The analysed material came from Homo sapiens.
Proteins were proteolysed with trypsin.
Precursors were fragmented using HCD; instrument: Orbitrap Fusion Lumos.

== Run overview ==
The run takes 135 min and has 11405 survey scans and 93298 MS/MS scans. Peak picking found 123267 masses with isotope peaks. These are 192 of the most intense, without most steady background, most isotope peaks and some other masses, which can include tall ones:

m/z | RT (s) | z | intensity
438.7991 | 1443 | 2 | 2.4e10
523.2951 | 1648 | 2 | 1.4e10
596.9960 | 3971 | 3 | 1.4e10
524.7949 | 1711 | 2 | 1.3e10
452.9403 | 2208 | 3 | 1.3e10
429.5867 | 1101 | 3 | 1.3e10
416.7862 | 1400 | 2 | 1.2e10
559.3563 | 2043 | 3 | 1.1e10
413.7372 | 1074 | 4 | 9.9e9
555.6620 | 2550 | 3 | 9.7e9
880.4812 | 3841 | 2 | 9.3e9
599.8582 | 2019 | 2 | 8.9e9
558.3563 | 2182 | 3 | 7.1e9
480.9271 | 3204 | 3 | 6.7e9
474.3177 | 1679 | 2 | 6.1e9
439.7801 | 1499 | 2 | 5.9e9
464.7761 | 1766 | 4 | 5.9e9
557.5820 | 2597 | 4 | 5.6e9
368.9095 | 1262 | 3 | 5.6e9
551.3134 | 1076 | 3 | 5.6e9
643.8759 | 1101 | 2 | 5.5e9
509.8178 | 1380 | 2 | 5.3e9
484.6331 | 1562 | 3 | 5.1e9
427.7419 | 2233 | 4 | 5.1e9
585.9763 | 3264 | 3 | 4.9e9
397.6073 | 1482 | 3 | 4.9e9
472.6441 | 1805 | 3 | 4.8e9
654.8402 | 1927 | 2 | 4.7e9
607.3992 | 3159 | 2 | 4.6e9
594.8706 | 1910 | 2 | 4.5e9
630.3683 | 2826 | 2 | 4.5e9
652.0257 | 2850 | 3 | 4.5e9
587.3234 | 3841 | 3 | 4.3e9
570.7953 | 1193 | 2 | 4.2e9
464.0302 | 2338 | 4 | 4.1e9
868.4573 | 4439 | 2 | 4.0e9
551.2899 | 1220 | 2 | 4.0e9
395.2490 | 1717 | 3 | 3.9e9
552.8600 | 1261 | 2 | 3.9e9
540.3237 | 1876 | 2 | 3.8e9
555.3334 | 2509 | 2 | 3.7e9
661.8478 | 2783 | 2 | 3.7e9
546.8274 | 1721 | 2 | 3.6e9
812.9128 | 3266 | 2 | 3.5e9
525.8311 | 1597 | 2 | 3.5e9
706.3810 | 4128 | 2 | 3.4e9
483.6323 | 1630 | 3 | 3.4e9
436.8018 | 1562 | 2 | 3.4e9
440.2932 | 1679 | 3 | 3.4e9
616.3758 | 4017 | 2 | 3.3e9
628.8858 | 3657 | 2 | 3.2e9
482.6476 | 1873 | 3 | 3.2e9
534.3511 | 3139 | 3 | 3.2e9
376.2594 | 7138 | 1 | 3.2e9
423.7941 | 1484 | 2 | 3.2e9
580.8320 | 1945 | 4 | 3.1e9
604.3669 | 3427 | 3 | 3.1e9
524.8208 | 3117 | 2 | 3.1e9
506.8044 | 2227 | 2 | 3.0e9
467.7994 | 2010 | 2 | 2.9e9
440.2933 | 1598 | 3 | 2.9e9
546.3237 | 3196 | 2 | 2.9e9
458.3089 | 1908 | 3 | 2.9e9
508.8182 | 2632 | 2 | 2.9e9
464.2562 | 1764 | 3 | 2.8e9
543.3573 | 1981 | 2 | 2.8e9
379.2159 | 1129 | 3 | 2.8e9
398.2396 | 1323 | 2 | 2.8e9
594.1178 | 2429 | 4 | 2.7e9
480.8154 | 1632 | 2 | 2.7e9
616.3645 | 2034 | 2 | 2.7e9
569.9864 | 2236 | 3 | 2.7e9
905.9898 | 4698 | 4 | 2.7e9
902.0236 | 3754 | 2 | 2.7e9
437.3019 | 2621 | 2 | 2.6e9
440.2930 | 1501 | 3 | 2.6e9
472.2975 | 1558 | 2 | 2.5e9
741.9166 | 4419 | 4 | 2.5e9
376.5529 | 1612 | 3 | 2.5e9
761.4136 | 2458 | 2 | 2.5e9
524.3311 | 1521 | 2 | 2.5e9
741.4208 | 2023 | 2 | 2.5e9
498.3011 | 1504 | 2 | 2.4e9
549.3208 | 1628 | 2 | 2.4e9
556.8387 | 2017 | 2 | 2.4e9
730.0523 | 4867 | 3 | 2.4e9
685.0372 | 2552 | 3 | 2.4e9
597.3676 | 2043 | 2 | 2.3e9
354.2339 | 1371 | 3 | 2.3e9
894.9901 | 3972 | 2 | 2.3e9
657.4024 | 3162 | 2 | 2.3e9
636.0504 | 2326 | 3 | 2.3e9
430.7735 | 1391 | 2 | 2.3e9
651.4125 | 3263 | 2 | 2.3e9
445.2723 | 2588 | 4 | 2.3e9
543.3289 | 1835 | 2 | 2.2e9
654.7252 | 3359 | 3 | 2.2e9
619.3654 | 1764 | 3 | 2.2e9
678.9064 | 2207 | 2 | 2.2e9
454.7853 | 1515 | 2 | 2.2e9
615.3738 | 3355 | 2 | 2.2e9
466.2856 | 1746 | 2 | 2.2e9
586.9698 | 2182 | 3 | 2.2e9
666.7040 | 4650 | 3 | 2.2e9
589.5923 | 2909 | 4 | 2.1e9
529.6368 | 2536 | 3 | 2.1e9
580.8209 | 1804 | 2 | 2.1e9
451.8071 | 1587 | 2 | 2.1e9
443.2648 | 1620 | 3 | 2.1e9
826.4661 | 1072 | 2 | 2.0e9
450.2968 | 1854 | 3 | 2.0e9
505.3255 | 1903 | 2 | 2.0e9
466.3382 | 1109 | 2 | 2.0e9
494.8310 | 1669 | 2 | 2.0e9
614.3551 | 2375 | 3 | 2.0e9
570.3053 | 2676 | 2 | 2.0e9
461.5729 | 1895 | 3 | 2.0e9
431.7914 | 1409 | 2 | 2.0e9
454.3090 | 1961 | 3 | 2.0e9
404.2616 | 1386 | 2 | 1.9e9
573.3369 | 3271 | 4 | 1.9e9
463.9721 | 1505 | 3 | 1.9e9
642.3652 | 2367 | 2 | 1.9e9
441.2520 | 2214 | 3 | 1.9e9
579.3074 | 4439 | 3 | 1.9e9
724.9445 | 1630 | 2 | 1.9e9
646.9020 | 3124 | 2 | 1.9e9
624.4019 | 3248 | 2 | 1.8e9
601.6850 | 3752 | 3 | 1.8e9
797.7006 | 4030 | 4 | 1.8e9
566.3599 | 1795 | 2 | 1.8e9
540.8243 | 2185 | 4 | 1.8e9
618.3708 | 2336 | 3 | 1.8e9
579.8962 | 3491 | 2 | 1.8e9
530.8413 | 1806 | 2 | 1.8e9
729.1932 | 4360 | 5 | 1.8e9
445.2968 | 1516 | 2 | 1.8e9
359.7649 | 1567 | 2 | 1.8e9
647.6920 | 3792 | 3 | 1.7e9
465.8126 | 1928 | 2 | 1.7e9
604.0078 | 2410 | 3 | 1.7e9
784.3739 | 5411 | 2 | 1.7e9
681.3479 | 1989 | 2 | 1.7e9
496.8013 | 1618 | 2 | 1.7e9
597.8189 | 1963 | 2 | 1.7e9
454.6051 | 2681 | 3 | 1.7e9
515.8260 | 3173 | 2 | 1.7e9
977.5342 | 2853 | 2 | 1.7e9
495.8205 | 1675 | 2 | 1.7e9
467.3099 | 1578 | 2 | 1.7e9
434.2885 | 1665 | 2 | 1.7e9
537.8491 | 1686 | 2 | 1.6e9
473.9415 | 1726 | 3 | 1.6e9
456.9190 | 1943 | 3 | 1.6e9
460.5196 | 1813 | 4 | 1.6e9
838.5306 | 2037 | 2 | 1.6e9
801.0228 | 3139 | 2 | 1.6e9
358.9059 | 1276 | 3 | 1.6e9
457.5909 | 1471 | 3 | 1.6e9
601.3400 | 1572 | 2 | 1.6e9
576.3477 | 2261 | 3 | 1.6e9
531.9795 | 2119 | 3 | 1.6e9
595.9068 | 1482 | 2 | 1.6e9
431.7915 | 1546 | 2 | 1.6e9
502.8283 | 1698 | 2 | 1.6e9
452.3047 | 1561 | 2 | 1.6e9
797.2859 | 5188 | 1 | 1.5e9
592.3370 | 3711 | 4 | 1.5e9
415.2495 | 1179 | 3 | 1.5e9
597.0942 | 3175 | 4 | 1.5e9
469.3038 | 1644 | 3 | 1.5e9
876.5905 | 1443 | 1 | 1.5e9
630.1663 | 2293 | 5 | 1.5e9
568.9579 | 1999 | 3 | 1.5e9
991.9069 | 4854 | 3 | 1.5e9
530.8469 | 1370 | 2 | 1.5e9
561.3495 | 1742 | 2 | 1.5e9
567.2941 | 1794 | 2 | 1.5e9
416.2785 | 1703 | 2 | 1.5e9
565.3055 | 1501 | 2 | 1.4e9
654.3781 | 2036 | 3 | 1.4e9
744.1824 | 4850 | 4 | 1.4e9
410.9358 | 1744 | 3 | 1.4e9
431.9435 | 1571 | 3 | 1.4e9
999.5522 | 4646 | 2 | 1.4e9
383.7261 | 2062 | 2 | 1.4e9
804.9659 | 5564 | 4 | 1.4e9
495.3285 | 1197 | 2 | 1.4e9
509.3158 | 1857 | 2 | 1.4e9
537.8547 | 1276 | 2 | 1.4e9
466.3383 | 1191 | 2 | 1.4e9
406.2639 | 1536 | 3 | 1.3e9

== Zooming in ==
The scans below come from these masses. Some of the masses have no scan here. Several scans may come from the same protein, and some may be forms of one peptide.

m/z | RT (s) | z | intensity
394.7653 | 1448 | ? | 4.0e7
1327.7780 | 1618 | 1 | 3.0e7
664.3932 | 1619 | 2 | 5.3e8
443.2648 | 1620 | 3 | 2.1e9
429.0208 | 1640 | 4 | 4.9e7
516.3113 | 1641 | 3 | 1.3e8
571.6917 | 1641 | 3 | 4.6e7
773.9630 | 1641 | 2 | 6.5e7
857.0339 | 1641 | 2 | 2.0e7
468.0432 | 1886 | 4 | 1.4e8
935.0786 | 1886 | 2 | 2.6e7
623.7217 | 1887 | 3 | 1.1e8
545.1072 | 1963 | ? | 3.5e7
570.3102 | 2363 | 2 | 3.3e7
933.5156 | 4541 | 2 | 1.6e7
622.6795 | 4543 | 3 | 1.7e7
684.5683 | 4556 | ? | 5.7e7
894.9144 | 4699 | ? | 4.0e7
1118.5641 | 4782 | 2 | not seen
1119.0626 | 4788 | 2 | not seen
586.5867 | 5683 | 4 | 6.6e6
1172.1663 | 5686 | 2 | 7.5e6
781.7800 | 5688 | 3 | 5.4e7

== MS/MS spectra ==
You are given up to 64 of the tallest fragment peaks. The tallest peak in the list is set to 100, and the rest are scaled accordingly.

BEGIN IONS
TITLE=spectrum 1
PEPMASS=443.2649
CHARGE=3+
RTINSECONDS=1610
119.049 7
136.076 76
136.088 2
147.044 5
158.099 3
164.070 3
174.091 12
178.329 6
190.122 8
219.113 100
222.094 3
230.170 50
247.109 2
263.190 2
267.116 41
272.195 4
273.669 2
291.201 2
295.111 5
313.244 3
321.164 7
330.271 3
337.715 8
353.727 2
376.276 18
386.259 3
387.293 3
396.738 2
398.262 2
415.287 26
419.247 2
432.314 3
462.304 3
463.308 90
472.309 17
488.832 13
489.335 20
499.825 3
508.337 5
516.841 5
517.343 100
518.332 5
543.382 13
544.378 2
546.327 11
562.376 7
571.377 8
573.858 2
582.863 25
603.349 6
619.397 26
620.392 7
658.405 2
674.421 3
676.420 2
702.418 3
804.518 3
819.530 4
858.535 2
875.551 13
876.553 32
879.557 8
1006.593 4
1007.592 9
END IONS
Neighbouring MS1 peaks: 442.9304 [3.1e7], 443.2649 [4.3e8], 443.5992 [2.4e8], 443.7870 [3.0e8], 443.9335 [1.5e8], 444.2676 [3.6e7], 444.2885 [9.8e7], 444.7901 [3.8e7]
ID: YMGK(+229.16)GVSK(+229.16)
Reliability: 0.99
Source protein: Alpha-enolase (ENO1, P06733)
What each peak is:
- 517.34: y6^2
- 463.31: y2
- 136.08: imm. Y
- 230.17: intact tag
- 267.12: a2
- 619.40: y4
- 415.29: internal GK(+229.16)
- 582.86: y7^2
- 376.28: y1
- 472.31: internal GK(+229.16)G
- 488.83: y5^2
- 546.33: internal MGK(+229.16)
- 571.38: internal GK(+229.16)GV
- 562.38: y3
- 603.35: internal MGK(+229.16)G
- 508.34: y6-H2O^2
- 295.11: b2
- 387.29: internal GK(+229.16)-CO
- 573.86: y7-H2O^2

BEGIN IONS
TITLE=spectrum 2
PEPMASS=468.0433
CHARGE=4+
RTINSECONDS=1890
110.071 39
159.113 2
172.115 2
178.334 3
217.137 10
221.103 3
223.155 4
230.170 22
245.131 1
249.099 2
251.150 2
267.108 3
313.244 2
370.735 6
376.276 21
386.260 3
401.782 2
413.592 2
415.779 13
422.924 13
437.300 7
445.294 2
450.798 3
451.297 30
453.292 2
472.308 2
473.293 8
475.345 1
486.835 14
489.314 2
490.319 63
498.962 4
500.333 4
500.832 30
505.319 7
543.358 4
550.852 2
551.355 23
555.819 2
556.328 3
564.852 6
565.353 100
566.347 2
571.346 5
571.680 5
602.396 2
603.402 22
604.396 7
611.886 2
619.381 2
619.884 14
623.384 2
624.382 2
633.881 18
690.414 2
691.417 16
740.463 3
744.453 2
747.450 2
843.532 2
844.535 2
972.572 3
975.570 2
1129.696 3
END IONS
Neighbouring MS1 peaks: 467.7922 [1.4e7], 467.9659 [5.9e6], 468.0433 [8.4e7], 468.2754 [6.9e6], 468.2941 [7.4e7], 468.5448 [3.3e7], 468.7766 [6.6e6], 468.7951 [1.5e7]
ID: (+229.16)-GVSK(+229.16)AVEHINK(+229.16)
Reliability: 0.99
Source protein: Alpha-enolase (ENO1, P06733)
What each peak is:
- 565.35: b7^2
- 490.32: y2
- 110.07: imm. H
- 451.30: b5^2
- 500.83: b6^2
- 230.17: intact tag
- 603.40: y3
- 376.28: y1
- 633.88: b8^2
- 422.92: b8^3
- 415.78: b4^2
- 473.29: b3
- 370.74: y4^2
- 223.16: internal HI-CO
- 740.46: y4
- 386.26: b2
- 1129.70: b7
- 267.11: internal EH
- 251.15: internal HI
- 472.31: y2-H2O
- 445.29: a3
- 249.10: internal EH-H2O
- 747.45: b10^2

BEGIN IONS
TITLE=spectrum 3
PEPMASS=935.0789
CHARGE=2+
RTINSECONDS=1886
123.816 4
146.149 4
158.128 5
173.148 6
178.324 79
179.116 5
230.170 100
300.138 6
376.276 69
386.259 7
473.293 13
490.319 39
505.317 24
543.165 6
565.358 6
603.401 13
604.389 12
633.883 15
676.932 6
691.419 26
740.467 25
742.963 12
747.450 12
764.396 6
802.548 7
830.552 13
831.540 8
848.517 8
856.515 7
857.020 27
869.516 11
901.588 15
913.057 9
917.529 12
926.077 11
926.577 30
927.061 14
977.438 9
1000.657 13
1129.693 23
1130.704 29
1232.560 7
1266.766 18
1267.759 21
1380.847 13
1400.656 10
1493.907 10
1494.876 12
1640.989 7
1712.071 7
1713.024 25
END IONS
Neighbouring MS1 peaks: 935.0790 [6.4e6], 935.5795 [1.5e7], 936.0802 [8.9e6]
The same neutral mass as scan 2, in a different charge state and at about the same time. The peaks in common include that scan's b7, b7^2, b8^2, b10^2, y1, y2, y3 and y4.
ID: (+229.16)-GVSK(+229.16)AVEHINK(+229.16)
Reliability: 0.99
Source protein: Alpha-enolase (ENO1, P06733)
What each peak is:
- 230.17: intact tag
- 376.28: y1
- 490.32: y2
- 926.58: precursor-NH3^2
- 1130.70: b7+i
- 740.47: y4
- 1129.69: b7
- 1267.76: b8+i
- 1266.77: b8
- 901.59: b5
- 633.88: b8^2
- 830.55: b4
- 603.40: y3
- 1000.66: b6
- 473.29: b3
- 747.45: b10^2
- 926.08: precursor-H2O^2
- 869.52: y5
- 1493.91: b10
- 386.26: b2
- 565.36: b7^2

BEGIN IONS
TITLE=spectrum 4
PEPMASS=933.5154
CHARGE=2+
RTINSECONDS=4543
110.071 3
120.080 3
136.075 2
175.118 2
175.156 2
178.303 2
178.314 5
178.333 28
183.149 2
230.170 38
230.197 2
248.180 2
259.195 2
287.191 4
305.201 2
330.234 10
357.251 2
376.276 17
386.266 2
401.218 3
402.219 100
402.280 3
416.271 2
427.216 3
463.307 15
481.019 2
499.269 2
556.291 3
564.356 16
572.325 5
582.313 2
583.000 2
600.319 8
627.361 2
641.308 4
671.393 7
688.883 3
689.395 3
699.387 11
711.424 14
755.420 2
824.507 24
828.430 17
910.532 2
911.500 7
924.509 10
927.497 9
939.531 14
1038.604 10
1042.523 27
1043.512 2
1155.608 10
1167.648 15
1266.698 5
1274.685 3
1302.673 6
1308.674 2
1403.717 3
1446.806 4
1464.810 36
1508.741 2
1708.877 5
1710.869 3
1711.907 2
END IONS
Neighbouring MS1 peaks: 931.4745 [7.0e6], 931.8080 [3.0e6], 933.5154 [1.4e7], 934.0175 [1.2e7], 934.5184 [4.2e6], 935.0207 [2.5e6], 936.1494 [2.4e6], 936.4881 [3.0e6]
ID: (+229.16)-GN(+0.98)PTVEVDLFTSK(+229.16)
Reliability: 0.99
Source protein: Alpha-enolase (ENO1, P06733)
What each peak is:
- 402.22: b2
- 230.17: intact tag
- 1464.81: y11
- 1042.52: b8
- 824.51: y5
- 376.28: y1
- 828.43: b6
- 564.36: y3
- 463.31: y2
- 1167.65: y8
- 939.53: y6
- 711.42: y4
- 699.39: b5
- 924.51: precursor-H2O^2
- 1155.61: b9
- 1038.60: y7
- 927.50: b7
- 600.32: b4
- 671.39: a5
- 1302.67: b10
- 572.33: a4
- 287.19: b1
- 1446.81: y11-H2O
- 120.08: imm. F
- 1403.72: b11
- 427.22: internal PTVE
- 1274.69: a10
- 582.31: b4-H2O
- 499.27: b3
- 259.20: a1

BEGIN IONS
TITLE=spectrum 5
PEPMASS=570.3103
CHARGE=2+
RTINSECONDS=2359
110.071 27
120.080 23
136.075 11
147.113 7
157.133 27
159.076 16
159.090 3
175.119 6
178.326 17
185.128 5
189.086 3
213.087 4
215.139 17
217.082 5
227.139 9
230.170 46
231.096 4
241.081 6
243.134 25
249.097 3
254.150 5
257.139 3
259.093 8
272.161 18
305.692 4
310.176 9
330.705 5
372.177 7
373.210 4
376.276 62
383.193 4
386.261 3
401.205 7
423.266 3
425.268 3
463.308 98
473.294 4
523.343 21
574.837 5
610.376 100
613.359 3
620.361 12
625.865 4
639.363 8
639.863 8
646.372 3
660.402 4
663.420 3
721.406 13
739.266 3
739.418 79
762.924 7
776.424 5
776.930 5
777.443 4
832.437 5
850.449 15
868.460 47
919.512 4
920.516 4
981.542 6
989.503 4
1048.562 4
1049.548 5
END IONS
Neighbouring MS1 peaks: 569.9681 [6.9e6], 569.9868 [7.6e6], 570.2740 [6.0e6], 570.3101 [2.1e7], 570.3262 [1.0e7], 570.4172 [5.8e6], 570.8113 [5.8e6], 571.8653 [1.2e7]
ID: SALEEFSK(+229.16)
Reliability: 0.99
Source protein: SWI/SNF complex subunit SMARCC2 (SMARCC2, Q8TAQ2)
What each peak is:
- 610.38: y3
- 463.31: y2
- 739.42: y4
- 376.28: y1
- 868.46: y5
- 230.17: intact tag
- 157.13: internal AL-CO
- 243.13: internal LE
- 120.08: imm. F
- 272.16: b3
- 215.14: internal LE-CO
- 159.08: b2
- 850.45: y5-H2O
- 721.41: y4-H2O
- 259.09: internal EE
- 401.21: b4
- 372.18: internal LEE
- 981.54: y6
- 241.08: internal EE-H2O
- 185.13: internal AL
- 254.15: b3-H2O
- 231.10: internal EE-CO
- 373.21: a4
- 383.19: b4-H2O

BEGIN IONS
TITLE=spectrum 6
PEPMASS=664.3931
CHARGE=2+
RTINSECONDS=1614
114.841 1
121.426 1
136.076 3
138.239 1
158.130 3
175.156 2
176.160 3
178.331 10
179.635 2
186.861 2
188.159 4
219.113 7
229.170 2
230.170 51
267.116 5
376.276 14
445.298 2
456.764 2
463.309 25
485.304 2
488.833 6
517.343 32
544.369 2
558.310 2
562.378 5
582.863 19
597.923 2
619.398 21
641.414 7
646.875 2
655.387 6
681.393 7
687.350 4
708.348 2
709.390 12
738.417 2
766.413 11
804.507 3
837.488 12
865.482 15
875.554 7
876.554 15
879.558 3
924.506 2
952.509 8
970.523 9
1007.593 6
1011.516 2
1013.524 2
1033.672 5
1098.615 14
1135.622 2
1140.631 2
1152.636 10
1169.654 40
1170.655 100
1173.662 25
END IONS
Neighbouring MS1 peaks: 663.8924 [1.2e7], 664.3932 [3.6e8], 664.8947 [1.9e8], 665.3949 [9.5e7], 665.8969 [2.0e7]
The same neutral mass as scan 1, at another charge and at about the same time. Shared peaks include scan 1's y1, y2, y3, y4, y5^2, y6^2 and y7^2.
ID: YMGK(+229.16)GVSK(+229.16)
Reliability: 0.99
Source protein: Alpha-enolase (ENO1, P06733)
What each peak is:
- 230.17: intact tag
- 517.34: y6^2
- 463.31: y2
- 619.40: y4
- 582.86: y7^2
- 865.48: b6
- 376.28: y1
- 837.49: a6
- 709.39: b4
- 766.41: b5
- 952.51: b7
- 681.39: a4
- 655.39: precursor-H2O^2
- 488.83: y5^2
- 267.12: a2
- 1033.67: y6
- 562.38: y3
- 136.08: imm. Y
- 544.37: y3-H2O
- 445.30: y2-H2O
- 738.42: a5

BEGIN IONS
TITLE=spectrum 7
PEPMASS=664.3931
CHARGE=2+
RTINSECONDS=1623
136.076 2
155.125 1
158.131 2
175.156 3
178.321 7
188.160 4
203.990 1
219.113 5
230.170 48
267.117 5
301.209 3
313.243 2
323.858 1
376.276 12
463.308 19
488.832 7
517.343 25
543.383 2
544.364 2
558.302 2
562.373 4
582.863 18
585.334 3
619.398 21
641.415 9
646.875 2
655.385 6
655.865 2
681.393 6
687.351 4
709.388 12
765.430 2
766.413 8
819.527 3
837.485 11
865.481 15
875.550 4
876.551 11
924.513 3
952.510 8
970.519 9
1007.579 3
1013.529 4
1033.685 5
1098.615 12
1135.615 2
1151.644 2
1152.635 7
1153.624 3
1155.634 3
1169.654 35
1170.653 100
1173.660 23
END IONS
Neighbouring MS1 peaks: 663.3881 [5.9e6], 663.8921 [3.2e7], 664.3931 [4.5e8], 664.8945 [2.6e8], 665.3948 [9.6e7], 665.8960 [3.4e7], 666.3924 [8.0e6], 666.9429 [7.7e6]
Same precursor as scan 6 and at about the same time. The peaks in common include scan 6's y1, y2, y3, y4, y5^2, y6, y6^2 and y7^2.
ID: YMGK(+229.16)GVSK(+229.16)
Reliability: 0.99
Source protein: Alpha-enolase (ENO1, P06733)
What each peak is:
- 230.17: intact tag
- 517.34: y6^2
- 619.40: y4
- 463.31: y2
- 582.86: y7^2
- 865.48: b6
- 376.28: y1
- 709.39: b4
- 837.49: a6
- 766.41: b5
- 952.51: b7
- 488.83: y5^2
- 655.39: precursor-H2O^2
- 681.39: a4
- 1033.69: y6
- 267.12: a2
- 562.37: y3
- 924.51: a7
- 136.08: imm. Y
- 544.36: y3-H2O

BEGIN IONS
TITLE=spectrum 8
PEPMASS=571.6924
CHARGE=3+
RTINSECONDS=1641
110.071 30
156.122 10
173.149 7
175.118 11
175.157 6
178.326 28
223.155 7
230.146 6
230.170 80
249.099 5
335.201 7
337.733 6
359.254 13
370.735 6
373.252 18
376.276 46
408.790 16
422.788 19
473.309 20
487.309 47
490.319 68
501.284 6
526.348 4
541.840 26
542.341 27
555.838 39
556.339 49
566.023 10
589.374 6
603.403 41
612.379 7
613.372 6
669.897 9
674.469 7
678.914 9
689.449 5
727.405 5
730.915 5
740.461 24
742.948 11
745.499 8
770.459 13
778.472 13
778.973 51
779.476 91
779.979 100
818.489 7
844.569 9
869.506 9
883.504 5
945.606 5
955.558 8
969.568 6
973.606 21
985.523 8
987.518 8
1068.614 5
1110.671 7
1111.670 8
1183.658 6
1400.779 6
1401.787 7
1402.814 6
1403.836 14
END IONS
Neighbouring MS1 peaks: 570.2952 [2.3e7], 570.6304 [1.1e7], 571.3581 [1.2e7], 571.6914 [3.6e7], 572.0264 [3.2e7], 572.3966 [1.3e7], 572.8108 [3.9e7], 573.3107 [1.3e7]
Compared with scan 3, this peptide measures about 156.09 Da lighter. Shared peaks include that scan's y1, y2, y3, y4 and y5. Moved by the same mass, divided by the ion's charge: scan 3's b5 to 745.50 (b3 here), b6 to 844.57 (b4 here), b7 to 973.61 (b5 here), b7^2 to 487.31 (b5^2 here), b8 to 1110.67 (b6 here).
ID: (+229.16)-SK(+229.16)AVEHINK(+229.16)
Reliability: 0.99
Source protein: Alpha-enolase (ENO1, P06733)
What each peak is:
- 230.17: intact tag
- 490.32: y2
- 556.34: b6^2+i
- 487.31: b5^2
- 376.28: y1
- 603.40: y3
- 555.84: b6^2
- 110.07: imm. H
- 740.46: y4
- 973.61: b5
- 422.79: b4^2
- 373.25: b3^2
- 566.02: precursor-NH3^3
- 844.57: b4
- 869.51: y5
- 745.50: b3
- 1111.67: b6+i
- 612.38: b7^2
- 1110.67: b6
- 370.74: y4^2
- 337.73: b2^2

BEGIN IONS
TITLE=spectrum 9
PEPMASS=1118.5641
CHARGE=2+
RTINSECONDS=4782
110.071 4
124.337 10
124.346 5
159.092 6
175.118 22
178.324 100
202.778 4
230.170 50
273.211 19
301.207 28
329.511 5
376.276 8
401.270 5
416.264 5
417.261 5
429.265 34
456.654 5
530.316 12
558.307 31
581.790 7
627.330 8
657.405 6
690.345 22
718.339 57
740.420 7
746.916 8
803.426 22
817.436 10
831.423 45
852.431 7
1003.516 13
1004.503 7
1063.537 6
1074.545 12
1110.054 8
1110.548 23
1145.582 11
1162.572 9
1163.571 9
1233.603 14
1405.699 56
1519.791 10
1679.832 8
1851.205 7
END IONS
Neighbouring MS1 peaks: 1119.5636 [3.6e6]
ID: (+229.16)-AQEC(+57.02)LPYAAWC(+57.02)QLAVAR
Reliability: 0.99
Source protein: 40-kDa huntingtin-associated protein (F8A1, P23610)
What each peak is:
- 718.34: b4
- 1405.70: y12
- 230.17: intact tag
- 831.42: b5
- 429.27: b2
- 558.31: b3
- 301.21: b1
- 690.35: a4
- 803.43: a5
- 175.12: y1
- 273.21: a1
- 1233.60: b9
- 1003.52: y8
- 1074.55: y9
- 530.32: a3
- 1145.58: y10
- 817.44: y7
- 1163.57: b8+i
- 1162.57: b8
- 1110.05: precursor-NH3^2
- 657.41: y6
- 159.09: imm. W
- 401.27: a2
- 416.26: y4

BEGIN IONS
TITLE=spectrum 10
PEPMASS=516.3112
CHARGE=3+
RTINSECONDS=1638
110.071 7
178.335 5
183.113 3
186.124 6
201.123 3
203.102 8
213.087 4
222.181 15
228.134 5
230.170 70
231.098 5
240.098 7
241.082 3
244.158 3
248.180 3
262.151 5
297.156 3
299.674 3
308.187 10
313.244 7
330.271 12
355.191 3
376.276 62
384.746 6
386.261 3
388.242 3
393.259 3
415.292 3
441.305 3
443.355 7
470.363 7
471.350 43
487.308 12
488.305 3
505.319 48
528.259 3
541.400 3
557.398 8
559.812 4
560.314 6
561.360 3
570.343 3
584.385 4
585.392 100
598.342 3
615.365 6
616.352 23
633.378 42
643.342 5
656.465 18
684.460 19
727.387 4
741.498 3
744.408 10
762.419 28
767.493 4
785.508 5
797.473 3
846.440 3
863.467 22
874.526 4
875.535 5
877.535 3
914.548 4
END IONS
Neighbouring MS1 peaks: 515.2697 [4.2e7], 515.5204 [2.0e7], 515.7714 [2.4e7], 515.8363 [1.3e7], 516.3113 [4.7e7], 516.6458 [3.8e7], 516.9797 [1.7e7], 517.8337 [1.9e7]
ID: K(+229.16)LNVTEQEK(+229.16)
Reliability: 0.95
Source protein: Alpha-enolase (ENO1, P06733)
What each peak is:
- 585.39: b3
- 230.17: intact tag
- 376.28: y1
- 505.32: y2
- 471.35: b2
- 633.38: y3
- 762.42: y4
- 616.35: y3-NH3
- 863.47: y5
- 684.46: b4
- 656.47: a4
- 330.27: a1
- 487.31: y2-H2O
- 744.41: y4-H2O
- 308.19: y3-H2O^2
- 203.10: internal TE-CO
- 557.40: a3
- 443.36: a2
- 615.37: y3-H2O
- 384.75: b5-NH3^2
- 785.51: b5
- 228.13: internal LN
- 231.10: internal TE
- 767.49: b5-H2O
- 213.09: internal TE-H2O
- 914.55: b6
- 846.44: y5-NH3
- 244.16: y2-H2O^2
- 183.11: internal VT-H2O
- 201.12: internal VT
- 393.26: b5^2

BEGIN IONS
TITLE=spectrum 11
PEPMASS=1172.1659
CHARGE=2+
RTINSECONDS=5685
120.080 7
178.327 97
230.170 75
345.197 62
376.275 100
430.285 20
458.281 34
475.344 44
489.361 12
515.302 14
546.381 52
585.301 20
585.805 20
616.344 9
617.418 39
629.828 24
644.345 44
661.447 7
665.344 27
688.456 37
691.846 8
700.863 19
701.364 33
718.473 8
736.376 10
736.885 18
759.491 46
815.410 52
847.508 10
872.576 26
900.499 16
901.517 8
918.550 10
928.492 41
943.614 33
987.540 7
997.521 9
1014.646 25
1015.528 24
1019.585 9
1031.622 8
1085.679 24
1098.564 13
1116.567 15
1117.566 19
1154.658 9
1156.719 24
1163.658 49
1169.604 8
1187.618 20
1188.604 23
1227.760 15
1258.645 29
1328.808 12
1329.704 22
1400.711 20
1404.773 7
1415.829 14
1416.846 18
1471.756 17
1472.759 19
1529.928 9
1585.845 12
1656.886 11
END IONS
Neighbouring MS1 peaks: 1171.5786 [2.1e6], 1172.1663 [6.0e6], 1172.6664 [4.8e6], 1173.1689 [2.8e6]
ID: (+229.16)-DIGEGNLSTAAAAALAAAAVK(+229.16)
Reliability: 0.99
Source protein: SWI/SNF complex subunit SMARCC2 (SMARCC2, Q8TAQ2)
What each peak is:
- 376.28: y1
- 230.17: intact tag
- 345.20: b1
- 546.38: y3
- 815.41: b6
- 1163.66: precursor-NH3^2
- 759.49: y6
- 475.34: y2
- 644.35: b4
- 928.49: b7
- 617.42: y4
- 688.46: y5
- 458.28: b2
- 701.36: b5
- 943.61: y8
- 1258.65: b11
- 872.58: y7
- 1014.65: y9
- 1156.72: y11
- 1015.53: b8
- 1085.68: y10
- 430.29: a2
- 1400.71: b13
- 1187.62: b10
- 1117.57: b9+i
- 1472.76: b14+i
- 1471.76: b14
- 900.50: a7
- 1116.57: b9
- 1227.76: y12
- 1415.83: y14
- 515.30: b3
- 1098.56: b9-H2O
- 1328.81: y13
- 997.52: b8-H2O
- 1169.60: b10-H2O

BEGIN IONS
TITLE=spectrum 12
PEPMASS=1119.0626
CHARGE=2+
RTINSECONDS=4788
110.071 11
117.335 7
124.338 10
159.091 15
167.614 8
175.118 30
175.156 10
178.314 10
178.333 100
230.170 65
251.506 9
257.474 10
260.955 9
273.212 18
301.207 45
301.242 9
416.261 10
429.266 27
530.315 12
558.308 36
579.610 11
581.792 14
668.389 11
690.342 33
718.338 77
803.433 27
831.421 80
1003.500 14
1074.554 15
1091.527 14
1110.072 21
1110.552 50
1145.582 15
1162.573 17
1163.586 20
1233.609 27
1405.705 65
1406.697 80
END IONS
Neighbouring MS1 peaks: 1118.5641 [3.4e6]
ID: (+229.16)-AQEC(+57.02)LPYAAWC(+57.02)QLAVAR at M+1
Reliability: 0.99
Source protein: 40-kDa huntingtin-associated protein (F8A1, P23610)
What each peak is:
- 831.42: b5
- 1406.70: y12+i
- 718.34: b4
- 230.17: intact tag
- 1405.71: y12
- 301.21: b1
- 558.31: b3
- 690.34: a4
- 175.12: y1
- 429.27: b2
- 1233.61: b9
- 1163.59: b8+i
- 273.21: a1
- 1162.57: b8
- 1074.55: y9
- 1145.58: y10
- 159.09: imm. W
- 1003.50: y8
- 1091.53: b7
- 530.32: a3
- 416.26: y4

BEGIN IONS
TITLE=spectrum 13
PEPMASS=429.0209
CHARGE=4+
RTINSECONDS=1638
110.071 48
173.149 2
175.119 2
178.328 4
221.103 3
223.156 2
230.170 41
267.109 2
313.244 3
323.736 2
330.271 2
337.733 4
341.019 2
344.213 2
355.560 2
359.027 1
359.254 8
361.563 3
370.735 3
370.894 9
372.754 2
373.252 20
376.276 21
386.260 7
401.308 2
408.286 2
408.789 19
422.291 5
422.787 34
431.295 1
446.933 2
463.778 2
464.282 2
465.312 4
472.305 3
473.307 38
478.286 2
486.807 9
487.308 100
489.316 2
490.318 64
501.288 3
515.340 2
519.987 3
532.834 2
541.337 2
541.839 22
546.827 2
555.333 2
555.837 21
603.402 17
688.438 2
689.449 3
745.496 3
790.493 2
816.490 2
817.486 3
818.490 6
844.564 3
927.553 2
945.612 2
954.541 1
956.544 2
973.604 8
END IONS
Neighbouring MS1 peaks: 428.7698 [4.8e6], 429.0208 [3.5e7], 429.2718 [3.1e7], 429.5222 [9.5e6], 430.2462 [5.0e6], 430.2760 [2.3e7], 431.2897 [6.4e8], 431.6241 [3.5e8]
Same neutral mass as scan 8, in a different charge state and at about the same time. Shared peaks include scan 8's b4^2, b5, b5^2, b6^2, y1, y2, y3 and y4^2.
ID: (+229.16)-SK(+229.16)AVEHINK(+229.16)
Reliability: 0.99
Source protein: Alpha-enolase (ENO1, P06733)
What each peak is:
- 487.31: b5^2
- 490.32: y2
- 110.07: imm. H
- 230.17: intact tag
- 422.79: b4^2
- 555.84: b6^2
- 376.28: y1
- 373.25: b3^2
- 603.40: y3
- 370.89: b6^3
- 973.60: b5
- 337.73: b2^2
- 370.74: y4^2
- 472.31: y2-H2O
- 844.56: b4
- 745.50: b3
- 267.11: internal EH
- 945.61: a5
- 546.83: b6-H2O^2

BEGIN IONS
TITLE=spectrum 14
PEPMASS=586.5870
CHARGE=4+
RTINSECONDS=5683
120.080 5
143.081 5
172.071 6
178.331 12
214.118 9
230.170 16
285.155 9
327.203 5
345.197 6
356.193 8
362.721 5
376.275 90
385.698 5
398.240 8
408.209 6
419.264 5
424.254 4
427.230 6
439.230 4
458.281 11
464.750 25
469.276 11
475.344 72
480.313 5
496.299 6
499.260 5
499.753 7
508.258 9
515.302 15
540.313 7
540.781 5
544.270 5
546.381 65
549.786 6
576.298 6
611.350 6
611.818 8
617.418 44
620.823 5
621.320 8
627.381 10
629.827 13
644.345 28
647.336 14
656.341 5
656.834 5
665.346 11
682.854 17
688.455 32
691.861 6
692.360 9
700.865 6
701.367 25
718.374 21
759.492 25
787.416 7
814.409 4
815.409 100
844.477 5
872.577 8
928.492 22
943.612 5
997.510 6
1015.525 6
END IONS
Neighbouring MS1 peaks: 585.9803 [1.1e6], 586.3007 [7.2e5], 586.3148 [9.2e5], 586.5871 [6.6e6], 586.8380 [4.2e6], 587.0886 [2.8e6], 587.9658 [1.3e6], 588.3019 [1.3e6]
Same neutral mass as scan 11, at another charge and at about the same time. Recurring here: that scan's y1, y2, y3, y4, y5, y6, y7 and y8.
ID: (+229.16)-DIGEGNLSTAAAAALAAAAVK(+229.16)
Reliability: 0.99
Source protein: SWI/SNF complex subunit SMARCC2 (SMARCC2, Q8TAQ2)
What each peak is:
- 815.41: b6
- 376.28: y1
- 475.34: y2
- 546.38: y3
- 617.42: y4
- 688.46: y5
- 644.35: b4
- 701.37: b5
- 759.49: y6
- 928.49: b7
- 230.17: intact tag
- 515.30: b3
- 458.28: b2
- 285.16: internal GNL
- 214.12: internal AAA
- 872.58: y7
- 787.42: a6
- 1015.53: b8
- 997.51: b8-H2O
- 172.07: internal GN
- 345.20: b1
- 327.20: internal AAAL
- 943.61: y8
- 143.08: internal AA

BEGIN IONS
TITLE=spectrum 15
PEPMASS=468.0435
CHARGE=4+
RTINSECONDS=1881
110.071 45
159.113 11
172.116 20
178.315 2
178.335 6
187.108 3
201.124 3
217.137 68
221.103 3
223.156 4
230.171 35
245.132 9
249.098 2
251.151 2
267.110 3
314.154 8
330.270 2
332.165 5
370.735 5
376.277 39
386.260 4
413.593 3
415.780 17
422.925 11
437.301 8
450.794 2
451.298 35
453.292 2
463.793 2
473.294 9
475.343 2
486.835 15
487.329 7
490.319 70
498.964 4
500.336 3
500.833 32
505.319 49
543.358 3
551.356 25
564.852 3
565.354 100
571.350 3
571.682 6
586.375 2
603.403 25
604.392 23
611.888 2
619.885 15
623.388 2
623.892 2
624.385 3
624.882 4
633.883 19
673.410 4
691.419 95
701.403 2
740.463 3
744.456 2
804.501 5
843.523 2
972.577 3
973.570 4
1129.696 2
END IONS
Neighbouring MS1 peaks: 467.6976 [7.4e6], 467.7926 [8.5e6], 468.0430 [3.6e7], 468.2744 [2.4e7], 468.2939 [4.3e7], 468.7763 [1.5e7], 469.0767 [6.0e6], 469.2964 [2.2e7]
Same precursor as scan 2 and at about the same time. Recurring here: that scan's b7^2, b8^2, b8^3, y1, y2, y3, y4 and y4^2.
ID: (+229.16)-GVSK(+229.16)AVEHINK(+229.16)
Reliability: 0.99
Source protein: Alpha-enolase (ENO1, P06733)
What each peak is:
- 565.35: b7^2
- 490.32: y2
- 110.07: imm. H
- 376.28: y1
- 230.17: intact tag
- 451.30: b5^2
- 500.83: b6^2
- 603.40: y3
- 633.88: b8^2
- 415.78: b4^2
- 159.11: internal VS-CO
- 422.93: b8^3
- 473.29: b3
- 370.74: y4^2
- 624.88: b8-H2O^2
- 223.16: internal HI-CO
- 386.26: b2
- 740.46: y4
- 267.11: internal EH
- 187.11: internal VS
- 586.38: y3-NH3
- 249.10: internal EH-H2O
- 1129.70: b7
- 463.79: precursor-NH3^4
- 251.15: internal HI

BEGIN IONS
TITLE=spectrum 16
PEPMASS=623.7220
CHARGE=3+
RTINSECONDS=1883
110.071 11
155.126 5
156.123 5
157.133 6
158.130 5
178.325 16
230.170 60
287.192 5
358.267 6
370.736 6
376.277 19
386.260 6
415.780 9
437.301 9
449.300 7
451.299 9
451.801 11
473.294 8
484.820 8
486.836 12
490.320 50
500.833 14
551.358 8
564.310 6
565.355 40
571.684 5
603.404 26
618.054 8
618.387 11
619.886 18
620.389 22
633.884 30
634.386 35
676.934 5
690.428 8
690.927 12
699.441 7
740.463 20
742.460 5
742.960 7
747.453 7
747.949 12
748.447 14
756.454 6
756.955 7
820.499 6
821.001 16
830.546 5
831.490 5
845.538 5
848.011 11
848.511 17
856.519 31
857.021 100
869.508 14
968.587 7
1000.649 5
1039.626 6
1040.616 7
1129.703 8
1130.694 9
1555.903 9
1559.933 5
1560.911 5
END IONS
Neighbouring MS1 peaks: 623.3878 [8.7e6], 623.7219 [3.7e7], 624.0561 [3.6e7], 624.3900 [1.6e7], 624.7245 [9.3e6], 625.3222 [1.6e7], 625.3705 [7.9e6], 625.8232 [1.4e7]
Same neutral mass as scan 2, at another charge and at about the same time. Shared peaks include scan 2's b7^2, b8^2, b10^2, y1, y2, y3, y4 and y4^2.
ID: (+229.16)-GVSK(+229.16)AVEHINK(+229.16)
Reliability: 0.99
Source protein: Alpha-enolase (ENO1, P06733)
What each peak is:
- 230.17: intact tag
- 490.32: y2
- 565.36: b7^2
- 634.39: b8^2+i
- 633.88: b8^2
- 603.40: y3
- 740.46: y4
- 376.28: y1
- 869.51: y5
- 500.83: b6^2
- 748.45: b10^2+2i
- 690.93: b9^2+i
- 747.95: b10^2+i
- 110.07: imm. H
- 618.39: precursor-NH3^3+i
- 415.78: b4^2
- 451.30: b5^2
- 618.05: precursor-NH3^3
- 1129.70: b7
- 473.29: b3
- 690.43: b9^2
- 742.96: y9^2+i
- 747.45: b10^2
- 370.74: y4^2
- 386.26: b2
- 358.27: a2
- 742.46: y9^2
- 287.19: b1
- 830.55: b4

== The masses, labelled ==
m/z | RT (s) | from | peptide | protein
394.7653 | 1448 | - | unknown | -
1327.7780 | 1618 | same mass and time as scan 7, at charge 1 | YMGK(+229.16)GVSK(+229.16) | ENO1
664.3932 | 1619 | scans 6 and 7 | YMGK(+229.16)GVSK(+229.16) | ENO1
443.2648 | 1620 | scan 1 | YMGK(+229.16)GVSK(+229.16) | ENO1
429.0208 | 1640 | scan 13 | (+229.16)-SK(+229.16)AVEHINK(+229.16) | ENO1
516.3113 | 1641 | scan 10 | K(+229.16)LNVTEQEK(+229.16) | ENO1
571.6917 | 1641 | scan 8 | (+229.16)-SK(+229.16)AVEHINK(+229.16) | ENO1
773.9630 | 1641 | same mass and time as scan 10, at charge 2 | K(+229.16)LNVTEQEK(+229.16) | ENO1
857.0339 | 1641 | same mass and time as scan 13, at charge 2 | (+229.16)-SK(+229.16)AVEHINK(+229.16) | ENO1
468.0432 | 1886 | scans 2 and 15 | (+229.16)-GVSK(+229.16)AVEHINK(+229.16) | ENO1
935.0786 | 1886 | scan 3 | (+229.16)-GVSK(+229.16)AVEHINK(+229.16) | ENO1
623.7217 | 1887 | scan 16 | (+229.16)-GVSK(+229.16)AVEHINK(+229.16) | ENO1
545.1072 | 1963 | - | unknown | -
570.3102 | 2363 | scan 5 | SALEEFSK(+229.16) | SMARCC2
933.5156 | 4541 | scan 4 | (+229.16)-GN(+0.98)PTVEVDLFTSK(+229.16) | ENO1
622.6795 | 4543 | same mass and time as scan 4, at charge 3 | (+229.16)-GN(+0.98)PTVEVDLFTSK(+229.16) | ENO1
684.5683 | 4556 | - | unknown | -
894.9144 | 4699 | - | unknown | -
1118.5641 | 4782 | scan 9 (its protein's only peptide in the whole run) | (+229.16)-AQEC(+57.02)LPYAAWC(+57.02)QLAVAR | F8A1 (rests on one peptide)
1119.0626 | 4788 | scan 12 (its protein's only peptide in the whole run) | (+229.16)-AQEC(+57.02)LPYAAWC(+57.02)QLAVAR at M+1 | F8A1 (rests on one peptide)
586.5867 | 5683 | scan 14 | (+229.16)-DIGEGNLSTAAAAALAAAAVK(+229.16) | SMARCC2
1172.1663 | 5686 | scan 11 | (+229.16)-DIGEGNLSTAAAAALAAAAVK(+229.16) | SMARCC2
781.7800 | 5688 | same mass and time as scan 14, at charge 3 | (+229.16)-DIGEGNLSTAAAAALAAAAVK(+229.16) | SMARCC2

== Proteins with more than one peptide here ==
- Scans 1, 2, 3, 4, 6, 7, 8, 10, 13, 15 and 16: 5 peptides of Alpha-enolase (ENO1, P06733). These scans cover residues 16-28, 57-71 and 81-89 of its 434 residues.
- Scans 5, 11 and 14: 2 peptides of SWI/SNF complex subunit SMARCC2 (SMARCC2, Q8TAQ2). These scans cover residues 695-702 and 852-872 of its 1214 residues.